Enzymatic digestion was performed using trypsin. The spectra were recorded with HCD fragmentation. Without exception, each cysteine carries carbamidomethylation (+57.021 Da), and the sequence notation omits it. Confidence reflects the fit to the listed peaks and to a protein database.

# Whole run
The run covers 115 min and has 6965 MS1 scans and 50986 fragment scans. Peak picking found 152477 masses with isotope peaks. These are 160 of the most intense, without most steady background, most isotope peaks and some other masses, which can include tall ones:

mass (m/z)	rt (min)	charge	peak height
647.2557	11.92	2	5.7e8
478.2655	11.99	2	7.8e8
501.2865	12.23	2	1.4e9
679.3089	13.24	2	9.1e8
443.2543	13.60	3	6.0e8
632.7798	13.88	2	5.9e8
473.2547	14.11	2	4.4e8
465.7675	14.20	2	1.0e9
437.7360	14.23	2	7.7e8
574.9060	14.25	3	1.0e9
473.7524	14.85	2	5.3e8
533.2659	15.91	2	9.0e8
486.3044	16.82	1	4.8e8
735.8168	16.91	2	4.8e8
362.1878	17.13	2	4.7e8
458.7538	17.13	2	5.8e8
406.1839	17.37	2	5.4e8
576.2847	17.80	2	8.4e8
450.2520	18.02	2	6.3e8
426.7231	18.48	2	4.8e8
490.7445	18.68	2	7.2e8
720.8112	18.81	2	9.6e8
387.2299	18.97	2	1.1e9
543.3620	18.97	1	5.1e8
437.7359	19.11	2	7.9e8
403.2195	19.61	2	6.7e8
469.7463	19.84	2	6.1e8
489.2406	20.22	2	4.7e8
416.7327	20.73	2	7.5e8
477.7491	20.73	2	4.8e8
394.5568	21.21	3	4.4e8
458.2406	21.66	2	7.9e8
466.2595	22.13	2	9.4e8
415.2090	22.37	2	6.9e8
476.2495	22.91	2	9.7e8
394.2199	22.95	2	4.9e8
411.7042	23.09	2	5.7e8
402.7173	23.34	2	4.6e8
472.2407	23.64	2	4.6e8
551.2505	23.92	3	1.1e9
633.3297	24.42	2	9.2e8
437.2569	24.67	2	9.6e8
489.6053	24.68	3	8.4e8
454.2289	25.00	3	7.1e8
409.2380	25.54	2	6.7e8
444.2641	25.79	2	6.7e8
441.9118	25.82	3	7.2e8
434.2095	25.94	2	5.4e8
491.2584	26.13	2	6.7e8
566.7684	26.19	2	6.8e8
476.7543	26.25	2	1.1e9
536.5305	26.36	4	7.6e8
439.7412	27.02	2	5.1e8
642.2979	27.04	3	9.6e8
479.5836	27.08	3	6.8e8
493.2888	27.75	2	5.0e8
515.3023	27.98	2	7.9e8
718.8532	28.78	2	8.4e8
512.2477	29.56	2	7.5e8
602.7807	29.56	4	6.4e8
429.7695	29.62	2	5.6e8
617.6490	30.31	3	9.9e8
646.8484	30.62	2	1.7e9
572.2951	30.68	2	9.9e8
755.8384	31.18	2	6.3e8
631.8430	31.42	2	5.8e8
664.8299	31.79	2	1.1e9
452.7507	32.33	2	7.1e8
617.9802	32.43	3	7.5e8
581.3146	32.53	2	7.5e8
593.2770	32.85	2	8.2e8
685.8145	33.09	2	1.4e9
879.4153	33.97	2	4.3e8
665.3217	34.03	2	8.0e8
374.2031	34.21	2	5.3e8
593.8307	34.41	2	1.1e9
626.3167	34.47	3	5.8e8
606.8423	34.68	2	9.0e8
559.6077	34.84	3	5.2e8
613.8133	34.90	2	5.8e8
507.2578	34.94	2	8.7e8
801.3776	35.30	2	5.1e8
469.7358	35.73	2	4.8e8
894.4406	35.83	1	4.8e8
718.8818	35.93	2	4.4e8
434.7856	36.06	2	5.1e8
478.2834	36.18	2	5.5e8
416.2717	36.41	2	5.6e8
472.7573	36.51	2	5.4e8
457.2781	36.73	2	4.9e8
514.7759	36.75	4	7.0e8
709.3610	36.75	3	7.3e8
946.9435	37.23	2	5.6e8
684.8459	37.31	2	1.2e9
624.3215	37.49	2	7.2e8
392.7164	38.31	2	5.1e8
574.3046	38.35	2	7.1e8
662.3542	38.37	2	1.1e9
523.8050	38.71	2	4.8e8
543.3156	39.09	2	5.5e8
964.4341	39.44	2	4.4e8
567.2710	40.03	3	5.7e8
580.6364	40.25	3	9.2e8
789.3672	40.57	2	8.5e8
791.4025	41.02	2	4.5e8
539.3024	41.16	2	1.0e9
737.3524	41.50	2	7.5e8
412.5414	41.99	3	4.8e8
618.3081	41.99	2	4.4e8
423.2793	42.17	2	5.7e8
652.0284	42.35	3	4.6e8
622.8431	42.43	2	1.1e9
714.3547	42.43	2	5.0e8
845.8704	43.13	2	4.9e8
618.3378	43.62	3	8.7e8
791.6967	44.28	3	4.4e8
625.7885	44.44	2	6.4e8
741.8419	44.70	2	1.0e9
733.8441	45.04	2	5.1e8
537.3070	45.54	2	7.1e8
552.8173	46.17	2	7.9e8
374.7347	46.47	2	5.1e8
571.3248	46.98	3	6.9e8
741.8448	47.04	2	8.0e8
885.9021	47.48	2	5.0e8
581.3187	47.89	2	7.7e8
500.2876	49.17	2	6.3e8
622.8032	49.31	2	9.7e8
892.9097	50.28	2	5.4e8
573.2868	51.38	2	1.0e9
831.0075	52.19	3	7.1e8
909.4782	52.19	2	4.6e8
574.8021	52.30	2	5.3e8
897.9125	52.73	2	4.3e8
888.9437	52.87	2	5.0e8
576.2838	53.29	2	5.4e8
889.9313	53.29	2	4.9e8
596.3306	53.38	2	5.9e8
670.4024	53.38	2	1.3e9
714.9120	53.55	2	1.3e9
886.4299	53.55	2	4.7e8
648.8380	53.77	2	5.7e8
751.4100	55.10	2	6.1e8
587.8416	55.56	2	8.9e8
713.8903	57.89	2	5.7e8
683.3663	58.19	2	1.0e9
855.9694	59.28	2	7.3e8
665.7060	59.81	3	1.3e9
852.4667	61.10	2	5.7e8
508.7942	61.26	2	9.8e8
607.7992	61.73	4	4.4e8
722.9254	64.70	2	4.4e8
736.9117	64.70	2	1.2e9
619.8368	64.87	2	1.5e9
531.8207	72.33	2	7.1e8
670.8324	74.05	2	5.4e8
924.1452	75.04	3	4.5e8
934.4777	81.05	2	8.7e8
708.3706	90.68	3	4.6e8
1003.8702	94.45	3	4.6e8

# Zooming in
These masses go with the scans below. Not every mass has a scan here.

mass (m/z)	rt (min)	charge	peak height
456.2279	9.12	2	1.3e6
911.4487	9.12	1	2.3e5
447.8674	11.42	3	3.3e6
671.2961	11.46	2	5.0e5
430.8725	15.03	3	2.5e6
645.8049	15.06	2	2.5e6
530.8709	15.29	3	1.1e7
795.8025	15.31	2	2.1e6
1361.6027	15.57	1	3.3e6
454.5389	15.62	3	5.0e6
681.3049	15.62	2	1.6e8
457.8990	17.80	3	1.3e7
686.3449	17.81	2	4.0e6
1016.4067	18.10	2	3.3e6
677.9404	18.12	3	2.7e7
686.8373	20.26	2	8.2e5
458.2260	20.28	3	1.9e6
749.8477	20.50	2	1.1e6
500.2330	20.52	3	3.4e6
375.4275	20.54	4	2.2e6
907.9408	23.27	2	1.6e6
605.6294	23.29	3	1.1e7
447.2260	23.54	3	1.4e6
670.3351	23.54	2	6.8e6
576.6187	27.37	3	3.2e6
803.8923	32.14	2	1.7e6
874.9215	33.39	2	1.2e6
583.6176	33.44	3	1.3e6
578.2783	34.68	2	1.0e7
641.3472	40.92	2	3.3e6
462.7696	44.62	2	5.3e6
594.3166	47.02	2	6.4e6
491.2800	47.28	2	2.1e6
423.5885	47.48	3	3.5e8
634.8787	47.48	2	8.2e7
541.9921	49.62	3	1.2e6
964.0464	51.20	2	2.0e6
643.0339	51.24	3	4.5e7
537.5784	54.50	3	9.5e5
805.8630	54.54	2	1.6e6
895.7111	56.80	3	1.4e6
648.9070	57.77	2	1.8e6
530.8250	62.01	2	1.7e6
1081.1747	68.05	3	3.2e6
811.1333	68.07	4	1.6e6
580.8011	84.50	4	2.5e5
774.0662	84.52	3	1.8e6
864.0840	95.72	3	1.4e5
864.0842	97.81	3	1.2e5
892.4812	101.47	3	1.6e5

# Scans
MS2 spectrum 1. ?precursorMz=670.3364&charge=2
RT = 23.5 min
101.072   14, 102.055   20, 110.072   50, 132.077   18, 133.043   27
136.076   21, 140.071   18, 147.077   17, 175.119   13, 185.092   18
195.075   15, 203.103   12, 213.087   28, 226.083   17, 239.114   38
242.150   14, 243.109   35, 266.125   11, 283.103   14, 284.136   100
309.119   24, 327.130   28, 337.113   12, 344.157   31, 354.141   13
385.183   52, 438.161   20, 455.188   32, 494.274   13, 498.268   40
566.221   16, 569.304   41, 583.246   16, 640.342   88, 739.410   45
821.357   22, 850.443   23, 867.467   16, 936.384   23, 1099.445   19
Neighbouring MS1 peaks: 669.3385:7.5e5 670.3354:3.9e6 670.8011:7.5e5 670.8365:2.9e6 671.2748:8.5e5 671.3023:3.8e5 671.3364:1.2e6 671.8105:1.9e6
Explained peaks:
147.077: y1
284.136: y2
385.183: y3
498.268: y4
569.304: y5
640.342: y6
739.410: y7
867.467: y8
266.125: y2-H2O
850.443: y8-NH3
213.087: b2-H2O
327.130: b3-H2O
455.188: b4-H2O
583.246: b5-H2O
102.055: a1
203.103: a2
239.114: internal TH
242.150: internal VAA
243.109: internal NQ
344.157: internal TNQ
101.072: Q immonium
110.072: H immonium
Top candidate: ETNQQVAALTHQ [99%]

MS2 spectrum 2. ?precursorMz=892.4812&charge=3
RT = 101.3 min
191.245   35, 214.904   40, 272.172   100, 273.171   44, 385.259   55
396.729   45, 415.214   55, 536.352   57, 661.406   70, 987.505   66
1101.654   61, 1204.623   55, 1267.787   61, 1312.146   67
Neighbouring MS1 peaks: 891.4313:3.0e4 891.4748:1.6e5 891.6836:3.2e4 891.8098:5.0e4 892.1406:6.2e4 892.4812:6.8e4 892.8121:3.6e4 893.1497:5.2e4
Explained peaks:
272.172: y2
385.259: y3
661.406: y5
1204.623: y10
987.505: y8-NH3
Top candidate: LTELLQPVLWNYAEDLDIYLPR at M+1 [60%] or other [40%]

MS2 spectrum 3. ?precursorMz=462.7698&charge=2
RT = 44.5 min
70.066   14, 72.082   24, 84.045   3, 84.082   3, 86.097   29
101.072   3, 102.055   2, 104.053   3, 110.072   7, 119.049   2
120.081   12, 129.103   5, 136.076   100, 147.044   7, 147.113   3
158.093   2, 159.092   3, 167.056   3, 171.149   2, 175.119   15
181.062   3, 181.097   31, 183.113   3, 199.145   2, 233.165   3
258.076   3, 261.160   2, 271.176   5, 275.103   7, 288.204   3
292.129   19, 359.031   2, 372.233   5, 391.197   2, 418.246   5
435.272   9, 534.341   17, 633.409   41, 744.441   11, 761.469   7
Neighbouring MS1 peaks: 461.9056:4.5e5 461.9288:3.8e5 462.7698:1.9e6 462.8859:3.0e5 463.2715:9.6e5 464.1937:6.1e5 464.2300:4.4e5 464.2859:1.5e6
Explained peaks:
175.119: y1
288.204: y2
435.272: y3
534.341: y4
633.409: y5
761.469: y6
292.129: b2
391.197: b3
158.093: y1-NH3
271.176: y2-NH3
418.246: y3-NH3
744.441: y6-NH3
275.103: b2-NH3
171.149: internal VV-CO
199.145: internal VV
233.165: internal FL-CO
261.160: internal FL
72.082: V immonium
84.045: Q-NH3 immonium
86.097: L/I immonium
101.072: Q immonium
120.081: F immonium
136.076: Y immonium
Top candidate: YQVVFLR [99%]

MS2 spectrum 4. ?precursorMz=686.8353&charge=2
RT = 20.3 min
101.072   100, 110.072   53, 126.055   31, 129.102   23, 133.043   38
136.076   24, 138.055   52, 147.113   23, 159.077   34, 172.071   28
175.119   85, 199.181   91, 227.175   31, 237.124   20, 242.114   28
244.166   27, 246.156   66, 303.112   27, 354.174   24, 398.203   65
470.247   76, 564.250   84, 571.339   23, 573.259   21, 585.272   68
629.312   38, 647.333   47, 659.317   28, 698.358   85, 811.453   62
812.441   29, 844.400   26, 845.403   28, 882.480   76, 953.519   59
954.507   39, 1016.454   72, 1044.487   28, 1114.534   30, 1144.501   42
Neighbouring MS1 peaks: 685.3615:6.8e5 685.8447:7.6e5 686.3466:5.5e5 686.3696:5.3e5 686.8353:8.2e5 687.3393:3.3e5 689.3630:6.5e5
Explained peaks:
175.119: y1
470.247: y4
585.272: y5
698.358: y6
882.480: y8
953.519: y9
159.077: b2
242.114: b3-H2O
303.112: internal CAA
110.072: H immonium
133.043: C(cam) immonium
Top candidate: TGTCAALIN[+0.9840]GTHR [99%]

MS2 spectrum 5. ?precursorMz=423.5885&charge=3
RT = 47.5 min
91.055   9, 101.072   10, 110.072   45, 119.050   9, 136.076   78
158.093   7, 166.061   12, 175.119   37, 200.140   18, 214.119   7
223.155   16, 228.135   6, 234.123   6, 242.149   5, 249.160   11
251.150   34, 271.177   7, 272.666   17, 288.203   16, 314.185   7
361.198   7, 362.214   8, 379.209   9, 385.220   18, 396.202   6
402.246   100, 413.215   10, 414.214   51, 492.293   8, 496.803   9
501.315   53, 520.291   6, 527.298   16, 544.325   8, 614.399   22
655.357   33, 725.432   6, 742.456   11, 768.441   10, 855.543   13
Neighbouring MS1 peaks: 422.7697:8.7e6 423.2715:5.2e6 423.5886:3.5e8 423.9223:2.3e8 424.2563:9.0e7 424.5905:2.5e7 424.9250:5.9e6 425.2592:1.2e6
Explained peaks:
175.119: y1
288.203: y2
402.246: y3
501.315: y4
614.399: y5
742.456: y6
855.543: y7
496.803: y8^2+
414.214: b3
527.298: b4
655.357: b5
768.441: b6
158.093: y1-NH3
271.177: y2-NH3
385.220: y3-NH3
725.432: y6-NH3
396.202: b3-H2O
249.160: a2
200.140: internal NI-CO
214.119: internal VN
223.155: internal IH-CO
228.135: internal NI
242.149: internal LQ
251.150: internal IH
379.209: internal HLQ
492.293: internal IHLQ
101.072: Q immonium
110.072: H immonium
136.076: Y immonium
Top candidate: YIHLQLVNIR [99%]

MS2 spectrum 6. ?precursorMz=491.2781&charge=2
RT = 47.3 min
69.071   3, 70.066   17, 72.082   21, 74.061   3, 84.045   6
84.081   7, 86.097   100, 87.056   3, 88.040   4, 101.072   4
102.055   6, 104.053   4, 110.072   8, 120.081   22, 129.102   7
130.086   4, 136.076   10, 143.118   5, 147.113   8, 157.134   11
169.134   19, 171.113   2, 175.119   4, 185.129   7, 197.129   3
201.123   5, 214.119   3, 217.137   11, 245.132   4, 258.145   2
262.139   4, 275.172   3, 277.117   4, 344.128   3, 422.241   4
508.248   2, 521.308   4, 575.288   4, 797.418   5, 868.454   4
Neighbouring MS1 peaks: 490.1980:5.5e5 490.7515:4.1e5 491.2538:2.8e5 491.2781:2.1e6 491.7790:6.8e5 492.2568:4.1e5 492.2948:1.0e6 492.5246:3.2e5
Explained peaks:
147.113: y1
275.172: y2
422.241: y3
521.308: y4
797.418: y6
868.454: y7
185.129: b2
129.102: y1-H2O
130.086: y1-NH3
258.145: y2-NH3
157.134: a2
277.117: internal FE
72.082: V immonium
84.045: E-H2O immonium
84.081: K-NH3 immonium
86.097: L/I immonium
101.072: Q immonium
102.055: E immonium
120.081: F immonium
Top candidate: IAFEVFQK [90%]

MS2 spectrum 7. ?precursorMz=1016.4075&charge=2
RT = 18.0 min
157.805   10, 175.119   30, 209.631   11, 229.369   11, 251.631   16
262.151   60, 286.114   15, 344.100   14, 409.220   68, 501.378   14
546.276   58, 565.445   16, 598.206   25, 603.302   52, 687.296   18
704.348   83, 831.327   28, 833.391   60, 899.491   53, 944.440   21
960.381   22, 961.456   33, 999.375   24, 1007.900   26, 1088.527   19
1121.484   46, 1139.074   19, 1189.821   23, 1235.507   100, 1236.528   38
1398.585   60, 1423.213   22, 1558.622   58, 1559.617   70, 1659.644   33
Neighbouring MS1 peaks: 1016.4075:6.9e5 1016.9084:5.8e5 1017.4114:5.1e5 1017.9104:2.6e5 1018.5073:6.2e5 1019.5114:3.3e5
Explained peaks:
175.119: y1
262.151: y2
409.220: y3
546.276: y4
603.302: y5
704.348: y6
833.391: y7
961.456: y8
1121.484: y9
1235.507: y10
1398.585: y11
1558.622: y12
1659.644: y13
286.114: b5
944.440: y8-NH3
1007.900: parent-NH3^2+
1559.617: y12 M+1
Top candidate: GGGGGSTCYNCQETGHFSR [99%]

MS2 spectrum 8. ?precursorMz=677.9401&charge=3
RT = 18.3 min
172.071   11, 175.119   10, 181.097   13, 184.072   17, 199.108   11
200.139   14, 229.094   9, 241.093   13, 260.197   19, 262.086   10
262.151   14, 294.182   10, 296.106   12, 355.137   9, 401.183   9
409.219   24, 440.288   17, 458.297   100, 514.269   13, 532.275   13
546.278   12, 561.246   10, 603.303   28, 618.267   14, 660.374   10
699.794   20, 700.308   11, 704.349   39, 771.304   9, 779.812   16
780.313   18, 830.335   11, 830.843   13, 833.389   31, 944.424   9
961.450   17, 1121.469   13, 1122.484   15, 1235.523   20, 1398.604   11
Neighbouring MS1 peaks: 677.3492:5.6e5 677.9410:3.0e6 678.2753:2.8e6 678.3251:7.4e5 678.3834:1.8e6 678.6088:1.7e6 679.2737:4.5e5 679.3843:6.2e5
The same neutral mass as scan 7, in a different charge state and at about the same time. Shared peaks include scan 7's y3, y4, y5, y6, y7, y8, y9 and y10.
Explained peaks:
175.119: y1
262.151: y2
409.219: y3
546.278: y4
603.303: y5
704.349: y6
833.389: y7
961.450: y8
1121.469: y9
561.246: y9^2+
1235.523: y10
618.267: y10^2+
699.794: y11^2+
779.812: y12^2+
830.335: y13^2+
172.071: b3
229.094: b4
944.424: y8-NH3
771.304: y12-NH3^2+
355.137: b6-H2O
262.086: internal TC
780.313: y12^2+ M+1
830.843: y13^2+ M+1
Top candidate: GGGGGSTCYNCQETGHFSR [99%]

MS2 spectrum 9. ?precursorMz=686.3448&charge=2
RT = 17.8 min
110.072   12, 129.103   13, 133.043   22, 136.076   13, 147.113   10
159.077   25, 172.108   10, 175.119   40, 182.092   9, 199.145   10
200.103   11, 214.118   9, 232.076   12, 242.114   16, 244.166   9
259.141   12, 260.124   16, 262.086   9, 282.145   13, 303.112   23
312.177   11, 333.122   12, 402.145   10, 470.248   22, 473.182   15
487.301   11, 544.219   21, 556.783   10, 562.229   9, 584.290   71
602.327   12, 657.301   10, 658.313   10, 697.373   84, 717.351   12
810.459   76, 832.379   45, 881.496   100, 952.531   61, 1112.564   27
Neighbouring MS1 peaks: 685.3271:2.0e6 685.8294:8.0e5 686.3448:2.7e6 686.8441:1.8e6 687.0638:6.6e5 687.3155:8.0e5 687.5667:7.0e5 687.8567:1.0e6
Relative to scan 4, this peptide measures about 0.98 Da lighter. Shared peaks include that scan's b2, y1 and y4. Moved by the same mass: that scan's y5 to 584.290, y6 to 697.373, y8 to 881.496, y9 to 952.531.
Explained peaks:
175.119: y1
312.177: y2
470.248: y4
584.290: y5
697.373: y6
810.459: y7
881.496: y8
952.531: y9
1112.564: y10
556.783: y10^2+
159.077: b2
260.124: b3
562.229: b6
242.114: b3-H2O
402.145: b4-H2O
473.182: b5-H2O
544.219: b6-H2O
657.301: b7-H2O
232.076: internal CA
262.086: internal TC
303.112: internal CAA
333.122: internal TCA
110.072: H immonium
133.043: C(cam) immonium
Top candidate: TGTCAALINGTHR [99%]

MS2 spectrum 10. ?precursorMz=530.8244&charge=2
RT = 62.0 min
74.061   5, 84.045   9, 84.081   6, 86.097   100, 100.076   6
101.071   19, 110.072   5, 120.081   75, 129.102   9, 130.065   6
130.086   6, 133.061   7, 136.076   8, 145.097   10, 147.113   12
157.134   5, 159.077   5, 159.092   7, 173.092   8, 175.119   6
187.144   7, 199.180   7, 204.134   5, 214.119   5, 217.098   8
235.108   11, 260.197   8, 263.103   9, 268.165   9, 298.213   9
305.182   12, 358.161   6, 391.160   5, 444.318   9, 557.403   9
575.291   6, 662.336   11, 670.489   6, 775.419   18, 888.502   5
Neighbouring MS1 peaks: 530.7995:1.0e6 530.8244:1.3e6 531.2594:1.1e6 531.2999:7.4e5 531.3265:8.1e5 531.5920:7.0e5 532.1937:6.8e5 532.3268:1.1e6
Explained peaks:
147.113: y1
260.197: y2
444.318: y4
557.403: y5
670.489: y6
263.103: b2
391.160: b3
129.102: y1-H2O
130.086: y1-NH3
235.108: a2
298.213: internal IIA
84.045: Q-NH3 immonium
84.081: K-NH3 immonium
86.097: L/I immonium
101.071: Q immonium
120.081: F immonium
Top candidate: FDQIIALLK [99%]

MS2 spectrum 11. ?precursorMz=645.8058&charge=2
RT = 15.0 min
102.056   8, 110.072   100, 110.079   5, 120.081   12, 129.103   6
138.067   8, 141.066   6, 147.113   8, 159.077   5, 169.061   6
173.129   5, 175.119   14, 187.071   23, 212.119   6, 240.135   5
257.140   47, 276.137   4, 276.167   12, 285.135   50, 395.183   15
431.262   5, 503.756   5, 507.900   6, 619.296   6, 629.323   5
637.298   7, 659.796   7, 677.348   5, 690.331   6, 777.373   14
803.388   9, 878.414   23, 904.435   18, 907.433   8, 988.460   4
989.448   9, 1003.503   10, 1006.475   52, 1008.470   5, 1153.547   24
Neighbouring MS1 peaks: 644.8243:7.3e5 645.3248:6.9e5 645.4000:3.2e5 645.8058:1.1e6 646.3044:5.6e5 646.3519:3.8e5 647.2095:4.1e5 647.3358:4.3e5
Explained peaks:
175.119: y1
619.296: y5
690.331: y6
777.373: y7
878.414: y8
1006.475: y9
1153.547: y10
285.135: b2
988.460: y9-H2O
989.448: y9-NH3
395.183: b3-H2O
257.140: a2
637.298: parent-NH3^2+
141.066: internal SA-H2O
159.077: internal SA
276.137: internal FQ
110.072: H immonium
120.081: F immonium
Top candidate: HFQTSAGNCLR [99%]

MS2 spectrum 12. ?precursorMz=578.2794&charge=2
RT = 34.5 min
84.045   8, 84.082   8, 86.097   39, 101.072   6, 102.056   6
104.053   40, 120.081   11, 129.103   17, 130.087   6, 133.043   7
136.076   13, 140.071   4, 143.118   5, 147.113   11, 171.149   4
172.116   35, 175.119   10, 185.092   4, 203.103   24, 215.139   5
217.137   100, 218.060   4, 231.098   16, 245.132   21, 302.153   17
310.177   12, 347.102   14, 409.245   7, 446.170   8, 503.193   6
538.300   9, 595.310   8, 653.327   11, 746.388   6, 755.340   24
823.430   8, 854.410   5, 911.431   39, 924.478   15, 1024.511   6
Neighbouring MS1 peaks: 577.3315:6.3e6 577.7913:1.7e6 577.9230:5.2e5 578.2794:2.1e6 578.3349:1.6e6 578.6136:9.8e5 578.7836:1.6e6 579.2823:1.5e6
Explained peaks:
147.113: y1
310.177: y2
409.245: y3
595.310: y5
755.340: y6
854.410: y7
911.431: y8
1024.511: y9
245.132: b2
302.153: b3
129.103: y1-H2O
130.087: y1-NH3
217.137: a2
218.060: internal CG
347.102: internal CGE
446.170: internal VCGE
84.045: E-H2O immonium
84.082: K-NH3 immonium
86.097: L/I immonium
102.056: E immonium
104.053: M immonium
133.043: C(cam) immonium
136.076: Y immonium
Top candidate: MLGVCGEVYK [99%]

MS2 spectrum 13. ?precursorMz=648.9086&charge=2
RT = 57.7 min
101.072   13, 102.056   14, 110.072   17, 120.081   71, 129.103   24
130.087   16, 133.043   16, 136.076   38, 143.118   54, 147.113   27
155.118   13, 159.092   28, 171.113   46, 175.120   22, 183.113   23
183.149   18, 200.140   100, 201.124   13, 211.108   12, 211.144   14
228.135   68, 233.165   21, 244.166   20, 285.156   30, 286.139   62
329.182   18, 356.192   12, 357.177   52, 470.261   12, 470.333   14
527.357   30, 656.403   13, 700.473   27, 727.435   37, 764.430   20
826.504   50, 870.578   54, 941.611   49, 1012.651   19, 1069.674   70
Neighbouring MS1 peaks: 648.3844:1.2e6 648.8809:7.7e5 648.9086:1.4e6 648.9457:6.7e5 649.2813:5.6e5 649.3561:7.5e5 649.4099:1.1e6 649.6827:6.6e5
Explained peaks:
175.120: y1
700.473: y6
870.578: y8
941.611: y9
1012.651: y10
1069.674: y11
228.135: b2
285.156: b3
356.192: b4
211.108: b2-NH3
200.140: a2
Top candidate: NLGAAGLTIVIVR [90%]

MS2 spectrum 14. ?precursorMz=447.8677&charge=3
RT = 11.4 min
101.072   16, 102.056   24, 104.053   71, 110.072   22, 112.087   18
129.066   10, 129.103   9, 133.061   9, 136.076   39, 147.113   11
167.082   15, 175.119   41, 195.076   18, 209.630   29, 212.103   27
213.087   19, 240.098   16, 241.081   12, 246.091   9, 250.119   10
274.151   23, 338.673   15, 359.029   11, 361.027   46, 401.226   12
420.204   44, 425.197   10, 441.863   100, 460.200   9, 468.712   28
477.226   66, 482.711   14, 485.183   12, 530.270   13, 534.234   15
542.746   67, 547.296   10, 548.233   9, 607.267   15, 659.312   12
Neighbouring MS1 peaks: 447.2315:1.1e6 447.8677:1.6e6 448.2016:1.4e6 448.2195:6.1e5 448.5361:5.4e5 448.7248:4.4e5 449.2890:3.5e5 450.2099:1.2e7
Explained peaks:
175.119: y1
209.630: y3^2+
547.296: y4
274.151: y4^2+
338.673: y5^2+
420.204: y6^2+
477.226: y7^2+
542.746: y8^2+
607.267: y9^2+
401.226: y3-NH3
530.270: y4-NH3
659.312: y5-NH3
468.712: y7-NH3^2+
534.234: y8-NH3^2+
240.098: b2-H2O
241.081: b2-NH3
485.183: b4-H2O
101.072: a1
441.863: parent-H2O^3+
246.091: internal MN
102.056: E immonium
104.053: M immonium
112.087: R-NH3 immonium
136.076: Y immonium
Top candidate: QEMNYEESRR [99%]

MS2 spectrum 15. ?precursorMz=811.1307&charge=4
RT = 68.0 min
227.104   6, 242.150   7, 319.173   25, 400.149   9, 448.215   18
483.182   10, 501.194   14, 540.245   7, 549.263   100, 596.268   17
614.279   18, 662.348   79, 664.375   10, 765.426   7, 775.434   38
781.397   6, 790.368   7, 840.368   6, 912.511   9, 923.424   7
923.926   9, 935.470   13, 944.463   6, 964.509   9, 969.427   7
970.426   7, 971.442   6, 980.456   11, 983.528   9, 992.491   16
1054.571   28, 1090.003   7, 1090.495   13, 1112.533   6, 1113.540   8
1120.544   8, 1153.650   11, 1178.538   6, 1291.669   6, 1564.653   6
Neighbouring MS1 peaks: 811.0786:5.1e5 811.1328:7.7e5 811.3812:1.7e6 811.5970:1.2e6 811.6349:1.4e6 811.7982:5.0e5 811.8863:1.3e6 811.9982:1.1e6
Explained peaks:
319.173: y3
448.215: y4
549.263: y5
662.348: y6
775.434: y7
935.470: y8
992.491: y9
1120.544: y11
242.150: b3
923.424: b17^2+
1090.003: b20^2+
540.245: b6-NH3
971.442: b18-NH3^2+
923.926: b17^2+ M+1
Top candidate: AGINNSDMEFVQFHPTGIYGAGCLITEGSR [90%]

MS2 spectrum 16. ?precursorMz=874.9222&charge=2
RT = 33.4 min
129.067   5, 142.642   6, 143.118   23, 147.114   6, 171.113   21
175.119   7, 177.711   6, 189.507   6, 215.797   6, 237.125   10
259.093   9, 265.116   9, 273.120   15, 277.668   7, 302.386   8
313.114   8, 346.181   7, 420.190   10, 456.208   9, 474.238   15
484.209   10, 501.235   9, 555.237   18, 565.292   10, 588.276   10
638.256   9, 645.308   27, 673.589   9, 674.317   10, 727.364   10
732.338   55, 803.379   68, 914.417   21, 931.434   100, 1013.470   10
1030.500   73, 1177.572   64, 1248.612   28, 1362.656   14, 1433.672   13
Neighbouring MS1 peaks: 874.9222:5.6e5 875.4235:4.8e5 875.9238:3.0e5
Explained peaks:
175.119: y1
346.181: y3
474.238: y5
588.276: y6
645.308: y7
732.338: y8
803.379: y9
931.434: y10
1030.500: y11
1177.572: y12
1248.612: y13
1362.656: y14
171.113: b2
501.235: b5
914.417: y10-NH3
1013.470: y11-NH3
484.209: b5-NH3
555.237: b6-NH3
143.118: a2
129.067: internal GA
273.120: internal SNA
420.190: internal SNAF
Top candidate: GLESNAFVQASGNGANGR [99%]

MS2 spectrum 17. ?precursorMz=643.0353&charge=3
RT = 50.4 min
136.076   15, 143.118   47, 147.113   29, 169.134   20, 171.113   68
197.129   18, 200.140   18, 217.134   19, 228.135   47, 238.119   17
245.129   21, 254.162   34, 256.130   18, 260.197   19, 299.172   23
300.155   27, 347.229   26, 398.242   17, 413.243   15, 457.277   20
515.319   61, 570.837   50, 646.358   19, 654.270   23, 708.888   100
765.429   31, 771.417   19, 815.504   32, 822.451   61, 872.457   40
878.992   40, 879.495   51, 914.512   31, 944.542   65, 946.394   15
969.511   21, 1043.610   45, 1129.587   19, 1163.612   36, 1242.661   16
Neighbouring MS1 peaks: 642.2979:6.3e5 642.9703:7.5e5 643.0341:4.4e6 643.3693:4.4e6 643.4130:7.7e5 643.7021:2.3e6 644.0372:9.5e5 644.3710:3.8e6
Explained peaks:
147.113: y1
260.197: y2
347.229: y3
515.319: y5
646.358: y6
872.457: y8
969.511: y9
1163.612: y11
708.888: y13^2+
765.429: y14^2+
822.451: y15^2+
878.992: y16^2+
914.512: y17^2+
171.113: b2
398.242: b4
143.118: a2
200.140: internal LN-CO
228.135: internal LN
238.119: internal PAS-H2O
254.162: internal PR
256.130: internal PAS
299.172: internal ALN
879.495: y16^2+ M+1
Top candidate: VALNLPRPPPPEMPASLK [99%]

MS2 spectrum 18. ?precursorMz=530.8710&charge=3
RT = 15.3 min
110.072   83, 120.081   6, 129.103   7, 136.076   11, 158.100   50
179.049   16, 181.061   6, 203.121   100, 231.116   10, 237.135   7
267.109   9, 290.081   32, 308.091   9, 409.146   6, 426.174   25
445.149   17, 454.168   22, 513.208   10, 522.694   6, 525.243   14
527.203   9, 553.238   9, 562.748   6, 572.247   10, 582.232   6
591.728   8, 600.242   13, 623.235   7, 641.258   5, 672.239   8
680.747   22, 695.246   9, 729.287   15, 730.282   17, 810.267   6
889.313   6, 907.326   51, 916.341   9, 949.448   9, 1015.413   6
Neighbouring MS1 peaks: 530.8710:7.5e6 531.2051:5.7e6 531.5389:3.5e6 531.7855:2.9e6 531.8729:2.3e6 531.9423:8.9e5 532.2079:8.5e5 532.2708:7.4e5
Explained peaks:
179.049: y1
308.091: y2
445.149: y3
695.246: y5
810.267: y6
907.326: y7
454.168: y7^2+
522.694: y8^2+
623.235: y10^2+
680.747: y11^2+
730.282: y12^2+
231.116: b2
290.081: y2-H2O
889.313: y7-H2O
672.239: y11-NH3^2+
203.121: a2
267.109: internal HE
513.208: internal HPDY
600.242: internal PDYSH
729.287: internal PDYSHE
110.072: H immonium
136.076: Y immonium
Top candidate: MVDSNHPDYSHEC [99%]

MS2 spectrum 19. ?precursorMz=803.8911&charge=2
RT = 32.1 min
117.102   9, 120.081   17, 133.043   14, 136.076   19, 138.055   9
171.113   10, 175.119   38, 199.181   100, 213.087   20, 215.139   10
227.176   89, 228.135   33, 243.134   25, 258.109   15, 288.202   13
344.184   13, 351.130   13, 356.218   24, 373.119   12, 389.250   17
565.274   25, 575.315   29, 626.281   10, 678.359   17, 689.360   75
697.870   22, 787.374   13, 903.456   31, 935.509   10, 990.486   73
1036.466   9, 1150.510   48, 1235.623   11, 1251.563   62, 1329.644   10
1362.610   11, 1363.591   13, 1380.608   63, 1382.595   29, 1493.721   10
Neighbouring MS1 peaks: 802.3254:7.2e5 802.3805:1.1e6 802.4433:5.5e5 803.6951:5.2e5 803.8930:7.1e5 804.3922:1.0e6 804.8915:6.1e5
Explained peaks:
175.119: y1
288.202: y2
389.250: y3
575.315: y5
689.360: y6
903.456: y8
990.486: y9
1150.510: y10
1251.563: y11
626.281: y11^2+
1380.608: y12
227.176: b2
356.218: b3
1363.591: y12-NH3
199.181: a2
215.139: internal TL
243.134: internal LE
344.184: internal LET
133.043: C(cam) immonium
Top candidate: ILETCSVDNGETLR [99%]

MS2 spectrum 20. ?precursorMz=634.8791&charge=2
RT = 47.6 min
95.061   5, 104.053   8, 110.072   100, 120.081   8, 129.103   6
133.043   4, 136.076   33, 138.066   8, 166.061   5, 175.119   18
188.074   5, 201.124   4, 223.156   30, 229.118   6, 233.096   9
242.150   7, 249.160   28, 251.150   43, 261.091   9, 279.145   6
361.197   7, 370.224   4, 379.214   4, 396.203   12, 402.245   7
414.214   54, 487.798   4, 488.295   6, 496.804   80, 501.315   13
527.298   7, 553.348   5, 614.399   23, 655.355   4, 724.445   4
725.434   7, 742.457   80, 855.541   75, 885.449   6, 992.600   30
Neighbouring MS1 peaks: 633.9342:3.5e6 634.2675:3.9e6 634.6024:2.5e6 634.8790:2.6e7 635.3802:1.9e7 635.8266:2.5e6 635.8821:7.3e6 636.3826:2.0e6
Same neutral mass as scan 5, in a different charge state and at about the same time. The peaks in common include scan 5's b5, y1, y3, y4, y5, y6, y7 and y8^2+.
Explained peaks:
175.119: y1
402.245: y3
501.315: y4
614.399: y5
742.457: y6
855.541: y7
992.600: y8
496.804: y8^2+
553.348: y9^2+
414.214: b3
527.298: b4
655.355: b5
725.434: y6-NH3
488.295: y8-NH3^2+
396.203: b3-H2O
249.160: a2
223.156: internal IH-CO
242.150: internal LQ
251.150: internal IH
110.072: H immonium
136.076: Y immonium
Top candidate: YIHLQLVNIR [99%]

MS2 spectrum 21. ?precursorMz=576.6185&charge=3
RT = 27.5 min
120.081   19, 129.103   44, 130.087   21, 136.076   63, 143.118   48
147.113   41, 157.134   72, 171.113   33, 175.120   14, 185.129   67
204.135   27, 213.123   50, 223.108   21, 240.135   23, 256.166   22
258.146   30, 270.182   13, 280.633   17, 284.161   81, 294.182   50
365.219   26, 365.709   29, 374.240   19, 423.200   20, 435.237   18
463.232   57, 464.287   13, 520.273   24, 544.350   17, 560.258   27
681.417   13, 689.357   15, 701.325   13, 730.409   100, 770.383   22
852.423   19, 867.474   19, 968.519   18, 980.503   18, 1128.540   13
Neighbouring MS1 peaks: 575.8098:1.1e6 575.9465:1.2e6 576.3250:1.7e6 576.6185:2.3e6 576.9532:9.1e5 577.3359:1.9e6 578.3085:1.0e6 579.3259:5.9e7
Explained peaks:
147.113: y1
204.135: y2
374.240: y4
544.350: y6
867.474: y9
968.519: y10
1128.540: y11
701.325: y14^2+
185.129: b2
256.166: b3
129.103: y1-H2O
130.087: y1-NH3
157.134: a2
Top candidate: ALAADGTCTGEHGIGLGK [99%]

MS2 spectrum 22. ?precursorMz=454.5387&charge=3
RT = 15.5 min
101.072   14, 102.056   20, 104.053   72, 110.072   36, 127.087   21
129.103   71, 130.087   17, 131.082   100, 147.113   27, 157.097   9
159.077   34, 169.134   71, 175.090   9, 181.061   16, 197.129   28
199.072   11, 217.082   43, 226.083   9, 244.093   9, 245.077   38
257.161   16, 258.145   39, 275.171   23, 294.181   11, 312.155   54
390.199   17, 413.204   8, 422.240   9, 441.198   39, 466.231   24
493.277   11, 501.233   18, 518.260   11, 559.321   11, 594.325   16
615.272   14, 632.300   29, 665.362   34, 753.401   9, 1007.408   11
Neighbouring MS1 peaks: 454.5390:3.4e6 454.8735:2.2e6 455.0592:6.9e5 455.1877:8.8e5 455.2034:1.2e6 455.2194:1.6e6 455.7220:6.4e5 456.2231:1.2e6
Explained peaks:
147.113: y1
275.171: y2
390.199: y3
518.260: y4
632.300: y5
1007.408: y8
159.077: b2
129.103: y1-H2O
130.087: y1-NH3
257.161: y2-H2O
258.145: y2-NH3
501.233: y4-NH3
615.272: y5-NH3
131.082: a2
312.155: internal PVD
441.198: internal PVDE
101.072: Q immonium
102.056: E immonium
104.053: M immonium
Top candidate: SAPVDEMNQDQK [99%]

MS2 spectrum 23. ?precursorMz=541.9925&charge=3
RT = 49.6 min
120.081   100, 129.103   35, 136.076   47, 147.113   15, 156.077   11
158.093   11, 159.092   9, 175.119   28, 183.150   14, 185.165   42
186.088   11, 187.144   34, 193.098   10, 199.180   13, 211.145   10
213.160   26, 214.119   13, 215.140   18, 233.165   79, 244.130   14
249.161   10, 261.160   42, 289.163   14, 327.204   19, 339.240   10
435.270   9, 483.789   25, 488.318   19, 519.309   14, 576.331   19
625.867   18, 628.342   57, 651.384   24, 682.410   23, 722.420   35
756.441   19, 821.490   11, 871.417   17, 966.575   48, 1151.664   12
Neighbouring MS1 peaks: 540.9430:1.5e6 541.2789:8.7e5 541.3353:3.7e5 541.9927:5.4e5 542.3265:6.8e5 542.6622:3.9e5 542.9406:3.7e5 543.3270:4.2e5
Explained peaks:
175.119: y1
289.163: y2
628.342: y5
756.441: y6
435.270: y7^2+
966.575: y8
483.789: y8^2+
519.309: y9^2+
1151.664: y10
576.331: y10^2+
625.867: y11^2+
682.410: y12^2+
261.160: b2
158.093: y1-NH3
233.165: a2
183.150: internal PL-CO
185.165: internal IV-CO
186.088: internal NA
211.145: internal PL
213.160: internal IV
214.119: internal VN
327.204: internal IVN
339.240: internal PLK
120.081: F immonium
Top candidate: LFIVNAPLKPIENR [99%]

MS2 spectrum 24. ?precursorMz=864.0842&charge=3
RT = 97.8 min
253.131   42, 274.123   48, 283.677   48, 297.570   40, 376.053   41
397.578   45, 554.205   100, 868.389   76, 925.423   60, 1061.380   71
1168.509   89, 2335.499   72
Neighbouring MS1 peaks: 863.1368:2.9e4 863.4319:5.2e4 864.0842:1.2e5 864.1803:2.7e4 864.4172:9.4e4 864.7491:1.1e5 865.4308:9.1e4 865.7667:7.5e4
Explained peaks:
554.205: y4
1168.509: y10
274.123: b2
868.389: b8
Top candidate: ICIASHGELQVTLSADDLLSCCK [60%] or other [40%]

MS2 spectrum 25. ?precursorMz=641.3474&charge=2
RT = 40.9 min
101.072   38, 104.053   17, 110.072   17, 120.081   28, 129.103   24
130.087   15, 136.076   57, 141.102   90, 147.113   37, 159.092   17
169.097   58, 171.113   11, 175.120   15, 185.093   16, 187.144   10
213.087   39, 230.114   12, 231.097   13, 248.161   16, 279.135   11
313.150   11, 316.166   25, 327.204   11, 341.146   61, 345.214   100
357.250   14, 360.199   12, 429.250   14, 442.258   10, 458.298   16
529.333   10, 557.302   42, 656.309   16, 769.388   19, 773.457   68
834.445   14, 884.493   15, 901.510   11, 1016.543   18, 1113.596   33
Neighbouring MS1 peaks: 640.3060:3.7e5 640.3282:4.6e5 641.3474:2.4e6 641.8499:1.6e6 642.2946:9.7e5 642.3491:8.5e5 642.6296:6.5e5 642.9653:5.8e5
Explained peaks:
147.113: y1
248.161: y2
345.214: y3
458.298: y4
529.333: y5
773.457: y7
901.510: y8
1016.543: y9
1113.596: y10
557.302: y10^2+
169.097: b2
129.103: y1-H2O
130.087: y1-NH3
327.204: y3-H2O
884.493: y8-NH3
442.258: y8-H2O^2+
141.102: a2
185.093: internal PD-CO
213.087: internal PD
316.166: internal PFA
341.146: internal PDQ
429.250: internal PFAL
656.309: internal PDQPFA
101.072: Q immonium
120.081: F immonium
Top candidate: PAPDQPFALPTK [99%]

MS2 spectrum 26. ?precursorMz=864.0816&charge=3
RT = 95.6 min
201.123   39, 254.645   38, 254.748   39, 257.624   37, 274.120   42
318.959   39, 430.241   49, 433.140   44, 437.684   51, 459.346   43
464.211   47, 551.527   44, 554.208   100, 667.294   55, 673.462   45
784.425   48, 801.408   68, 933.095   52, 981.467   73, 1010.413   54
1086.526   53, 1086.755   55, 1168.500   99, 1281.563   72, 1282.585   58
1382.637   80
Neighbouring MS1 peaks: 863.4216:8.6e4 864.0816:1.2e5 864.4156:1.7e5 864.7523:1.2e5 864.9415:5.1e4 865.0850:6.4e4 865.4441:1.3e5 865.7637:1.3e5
Explained peaks:
554.208: y4
667.294: y5
1010.413: y8
1168.500: y10
1281.563: y11
1382.637: y12
274.120: b2
981.467: b9
201.123: internal VT
Top candidate: ICIASHGELQVTLSADDLLSCCK [90%]

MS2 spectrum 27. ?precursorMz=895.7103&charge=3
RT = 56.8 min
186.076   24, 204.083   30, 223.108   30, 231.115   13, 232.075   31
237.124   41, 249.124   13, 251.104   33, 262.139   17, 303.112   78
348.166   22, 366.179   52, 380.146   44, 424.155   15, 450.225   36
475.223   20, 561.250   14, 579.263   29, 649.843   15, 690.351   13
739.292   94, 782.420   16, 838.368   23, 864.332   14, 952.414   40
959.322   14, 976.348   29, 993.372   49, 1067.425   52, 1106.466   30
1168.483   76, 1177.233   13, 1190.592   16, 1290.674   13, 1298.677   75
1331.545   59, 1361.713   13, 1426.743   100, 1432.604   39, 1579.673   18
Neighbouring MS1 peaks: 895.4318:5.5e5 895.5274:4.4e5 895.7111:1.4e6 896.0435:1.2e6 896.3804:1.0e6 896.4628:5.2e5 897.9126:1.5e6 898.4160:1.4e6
Explained peaks:
262.139: y2
450.225: y4
579.263: y5
739.292: y6
838.368: y7
952.414: y8
1067.425: y9
1168.483: y10
1331.545: y11
1432.604: y12
1579.673: y13
232.075: b2
303.112: b3
864.332: b8
993.372: b9
1106.466: b10
561.250: y5-H2O
976.348: b9-NH3
204.083: a2
231.115: internal FT-H2O
249.124: internal FT
380.146: internal YTD
Top candidate: CAAFGNNEELFTYTDNVCETSDK [99%]

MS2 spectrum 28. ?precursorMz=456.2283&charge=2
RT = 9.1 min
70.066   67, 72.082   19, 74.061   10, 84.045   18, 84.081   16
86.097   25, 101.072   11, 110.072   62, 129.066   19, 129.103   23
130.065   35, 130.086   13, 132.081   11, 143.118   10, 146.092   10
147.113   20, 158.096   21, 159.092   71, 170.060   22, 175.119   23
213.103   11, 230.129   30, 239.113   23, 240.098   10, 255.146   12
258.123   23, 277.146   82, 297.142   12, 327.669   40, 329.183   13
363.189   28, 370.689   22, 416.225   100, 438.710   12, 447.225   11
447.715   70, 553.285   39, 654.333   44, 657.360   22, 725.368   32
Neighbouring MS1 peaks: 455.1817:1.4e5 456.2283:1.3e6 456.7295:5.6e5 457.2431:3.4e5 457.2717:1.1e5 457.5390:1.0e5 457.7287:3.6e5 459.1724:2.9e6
Explained peaks:
175.119: y1
416.225: y4
553.285: y5
277.146: y5^2+
654.333: y6
327.669: y6^2+
725.368: y7
363.189: y7^2+
258.123: b2
255.146: y2-NH3
230.129: a2
447.225: parent-H2O^2+
447.715: parent-NH3^2+
239.113: internal TH
70.066: P immonium
74.061: T immonium
110.072: H immonium
159.092: W immonium
Top candidate: WATHGSPR [99%]

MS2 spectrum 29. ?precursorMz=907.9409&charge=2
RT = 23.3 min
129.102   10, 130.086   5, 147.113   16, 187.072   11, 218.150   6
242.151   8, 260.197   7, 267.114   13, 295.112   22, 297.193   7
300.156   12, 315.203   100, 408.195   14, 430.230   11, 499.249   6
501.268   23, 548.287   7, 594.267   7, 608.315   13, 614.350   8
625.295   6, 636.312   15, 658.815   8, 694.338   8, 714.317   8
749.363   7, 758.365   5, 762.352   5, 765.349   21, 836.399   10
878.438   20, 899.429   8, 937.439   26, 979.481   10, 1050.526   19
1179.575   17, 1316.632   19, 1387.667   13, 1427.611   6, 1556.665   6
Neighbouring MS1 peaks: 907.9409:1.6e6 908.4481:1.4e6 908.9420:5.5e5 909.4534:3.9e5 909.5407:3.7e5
Explained peaks:
147.113: y1
260.197: y2
548.287: y4
749.363: y6
836.399: y7
937.439: y8
1050.526: y9
1179.575: y10
1316.632: y11
658.815: y11^2+
1387.667: y12
694.338: y12^2+
758.365: y13^2+
187.072: b2
300.156: b3
499.249: b5
636.312: b6
765.349: b7
878.438: b8
979.481: b9
1427.611: b13
714.317: b13^2+
129.102: y1-H2O
130.086: y1-NH3
625.295: b12-H2O^2+
608.315: a6
899.429: parent-NH3^2+
242.151: internal LQ
Top candidate: GELQAHEITSSNCQIK [99%]

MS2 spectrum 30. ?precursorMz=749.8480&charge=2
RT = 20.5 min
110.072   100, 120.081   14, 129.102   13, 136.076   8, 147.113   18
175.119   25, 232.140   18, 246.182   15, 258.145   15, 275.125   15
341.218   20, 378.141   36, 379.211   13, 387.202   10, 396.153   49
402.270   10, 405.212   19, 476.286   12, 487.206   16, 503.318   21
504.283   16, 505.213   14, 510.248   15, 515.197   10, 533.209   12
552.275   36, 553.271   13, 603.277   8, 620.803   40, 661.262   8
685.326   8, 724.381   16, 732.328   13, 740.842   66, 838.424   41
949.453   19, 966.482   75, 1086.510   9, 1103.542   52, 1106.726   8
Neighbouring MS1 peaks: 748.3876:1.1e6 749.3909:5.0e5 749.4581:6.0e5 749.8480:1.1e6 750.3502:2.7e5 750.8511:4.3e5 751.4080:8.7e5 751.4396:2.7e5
Explained peaks:
175.119: y1
232.140: y2
379.211: y3
510.248: y4
724.381: y6
838.424: y7
966.482: y8
1103.542: y9
552.275: y9^2+
620.803: y10^2+
685.326: y11^2+
396.153: b3
533.209: b4
661.262: b5
949.453: y8-NH3
1086.510: y9-NH3
378.141: b3-H2O
515.197: b4-H2O
505.213: a4
740.842: parent-H2O^2+
275.125: internal HH
110.072: H immonium
120.081: F immonium
Top candidate: EEHHQNTIMFGR [99%]

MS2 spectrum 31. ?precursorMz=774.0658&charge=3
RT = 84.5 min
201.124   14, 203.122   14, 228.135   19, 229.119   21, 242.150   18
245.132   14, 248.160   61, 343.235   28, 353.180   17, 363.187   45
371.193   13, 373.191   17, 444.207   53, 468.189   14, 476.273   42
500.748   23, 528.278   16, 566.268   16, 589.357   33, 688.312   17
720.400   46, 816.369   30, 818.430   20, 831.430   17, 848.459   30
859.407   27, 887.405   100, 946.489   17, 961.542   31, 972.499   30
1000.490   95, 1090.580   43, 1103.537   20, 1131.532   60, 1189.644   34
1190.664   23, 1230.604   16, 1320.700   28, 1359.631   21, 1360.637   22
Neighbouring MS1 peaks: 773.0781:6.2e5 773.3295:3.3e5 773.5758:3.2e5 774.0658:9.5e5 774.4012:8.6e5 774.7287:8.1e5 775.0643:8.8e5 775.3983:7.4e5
Explained peaks:
248.160: y2
363.187: y3
476.273: y4
589.357: y5
720.400: y6
848.459: y7
961.542: y8
1090.580: y9
1189.644: y10
1320.700: y11
528.278: b4
688.312: b5
816.369: b6
887.405: b7
444.207: b7^2+
1000.490: b8
500.748: b8^2+
1131.532: b9
566.268: b9^2+
1230.604: b10
1359.631: b11
831.430: y7-NH3
859.407: a7
972.499: a8
1103.537: a9
201.124: internal VE-CO
229.119: internal VE
242.150: internal LQ
245.132: internal LM
353.180: internal ELQ-H2O
371.193: internal ELQ
373.191: internal LQM
1360.637: b11 M+1
Top candidate: LREECQALMVELQMLLDTK [99%]

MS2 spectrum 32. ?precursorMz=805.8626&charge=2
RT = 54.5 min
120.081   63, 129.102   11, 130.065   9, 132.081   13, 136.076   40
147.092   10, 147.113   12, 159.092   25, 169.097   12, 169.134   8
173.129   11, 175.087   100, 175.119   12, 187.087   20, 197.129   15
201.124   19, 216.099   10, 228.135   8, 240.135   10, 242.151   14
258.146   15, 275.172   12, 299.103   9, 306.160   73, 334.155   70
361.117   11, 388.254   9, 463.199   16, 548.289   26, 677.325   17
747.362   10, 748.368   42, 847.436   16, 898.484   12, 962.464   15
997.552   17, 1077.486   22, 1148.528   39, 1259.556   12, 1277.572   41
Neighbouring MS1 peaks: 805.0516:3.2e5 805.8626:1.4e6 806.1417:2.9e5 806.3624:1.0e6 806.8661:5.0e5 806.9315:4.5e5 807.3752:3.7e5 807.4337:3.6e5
Explained peaks:
147.113: y1
275.172: y2
388.254: y3
548.289: y4
677.325: y5
748.368: y6
847.436: y7
962.464: y8
1077.486: y9
1148.528: y10
1277.572: y11
334.155: b2
463.199: b3
129.102: y1-H2O
258.146: y2-NH3
1259.556: y11-H2O
306.160: a2
242.151: internal LQ
361.117: internal AEC
120.081: F immonium
159.092: W immonium
Top candidate: FWEADDVAECLQK [99%]

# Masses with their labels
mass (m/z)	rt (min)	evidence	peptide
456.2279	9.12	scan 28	WATHGSPR
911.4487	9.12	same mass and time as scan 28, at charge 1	WATHGSPR
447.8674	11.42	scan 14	QEMNYEESRR
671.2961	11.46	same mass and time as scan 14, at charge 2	QEMNYEESRR
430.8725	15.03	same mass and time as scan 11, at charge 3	HFQTSAGNCLR
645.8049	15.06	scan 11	HFQTSAGNCLR
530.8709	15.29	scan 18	MVDSNHPDYSHEC
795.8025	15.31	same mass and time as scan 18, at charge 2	MVDSNHPDYSHEC
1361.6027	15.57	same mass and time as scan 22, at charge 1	SAPVDEMNQDQK
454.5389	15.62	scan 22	SAPVDEMNQDQK
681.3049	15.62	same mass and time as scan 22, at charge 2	SAPVDEMNQDQK
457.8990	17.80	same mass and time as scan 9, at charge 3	TGTCAALINGTHR
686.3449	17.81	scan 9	TGTCAALINGTHR
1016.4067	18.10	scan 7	GGGGGSTCYNCQETGHFSR
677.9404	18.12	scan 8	GGGGGSTCYNCQETGHFSR
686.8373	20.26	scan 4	TGTCAALIN[+0.9840]GTHR
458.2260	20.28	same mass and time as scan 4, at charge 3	TGTCAALIN[+0.9840]GTHR
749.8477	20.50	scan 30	EEHHQNTIMFGR
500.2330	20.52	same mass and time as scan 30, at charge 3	EEHHQNTIMFGR
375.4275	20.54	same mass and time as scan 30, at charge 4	EEHHQNTIMFGR
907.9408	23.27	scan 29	GELQAHEITSSNCQIK
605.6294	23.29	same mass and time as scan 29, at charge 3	GELQAHEITSSNCQIK
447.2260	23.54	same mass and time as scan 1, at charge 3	ETNQQVAALTHQ
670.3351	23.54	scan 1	ETNQQVAALTHQ
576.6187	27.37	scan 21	ALAADGTCTGEHGIGLGK
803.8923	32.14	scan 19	ILETCSVDNGETLR
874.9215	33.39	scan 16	GLESNAFVQASGNGANGR
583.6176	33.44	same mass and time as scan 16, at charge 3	GLESNAFVQASGNGANGR
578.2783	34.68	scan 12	MLGVCGEVYK
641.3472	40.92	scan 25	PAPDQPFALPTK
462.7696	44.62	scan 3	YQVVFLR
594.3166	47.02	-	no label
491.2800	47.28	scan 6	IAFEVFQK
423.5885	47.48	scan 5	YIHLQLVNIR
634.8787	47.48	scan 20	YIHLQLVNIR
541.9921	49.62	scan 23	LFIVNAPLKPIENR
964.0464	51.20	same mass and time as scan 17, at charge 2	VALNLPRPPPPEMPASLK
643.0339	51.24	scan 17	VALNLPRPPPPEMPASLK
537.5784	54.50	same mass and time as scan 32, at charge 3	FWEADDVAECLQK
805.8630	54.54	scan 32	FWEADDVAECLQK
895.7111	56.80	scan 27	CAAFGNNEELFTYTDNVCETSDK
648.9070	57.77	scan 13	NLGAAGLTIVIVR
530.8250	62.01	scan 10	FDQIIALLK
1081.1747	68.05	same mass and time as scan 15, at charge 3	AGINNSDMEFVQFHPTGIYGAGCLITEGSR
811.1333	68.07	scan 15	AGINNSDMEFVQFHPTGIYGAGCLITEGSR
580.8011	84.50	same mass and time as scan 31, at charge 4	LREECQALMVELQMLLDTK
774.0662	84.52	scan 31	LREECQALMVELQMLLDTK
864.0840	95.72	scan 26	ICIASHGELQVTLSADDLLSCCK
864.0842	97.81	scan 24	ICIASHGELQVTLSADDLLSCCK (uncertain)
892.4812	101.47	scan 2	LTELLQPVLWNYAEDLDIYLPR at M+1 (uncertain)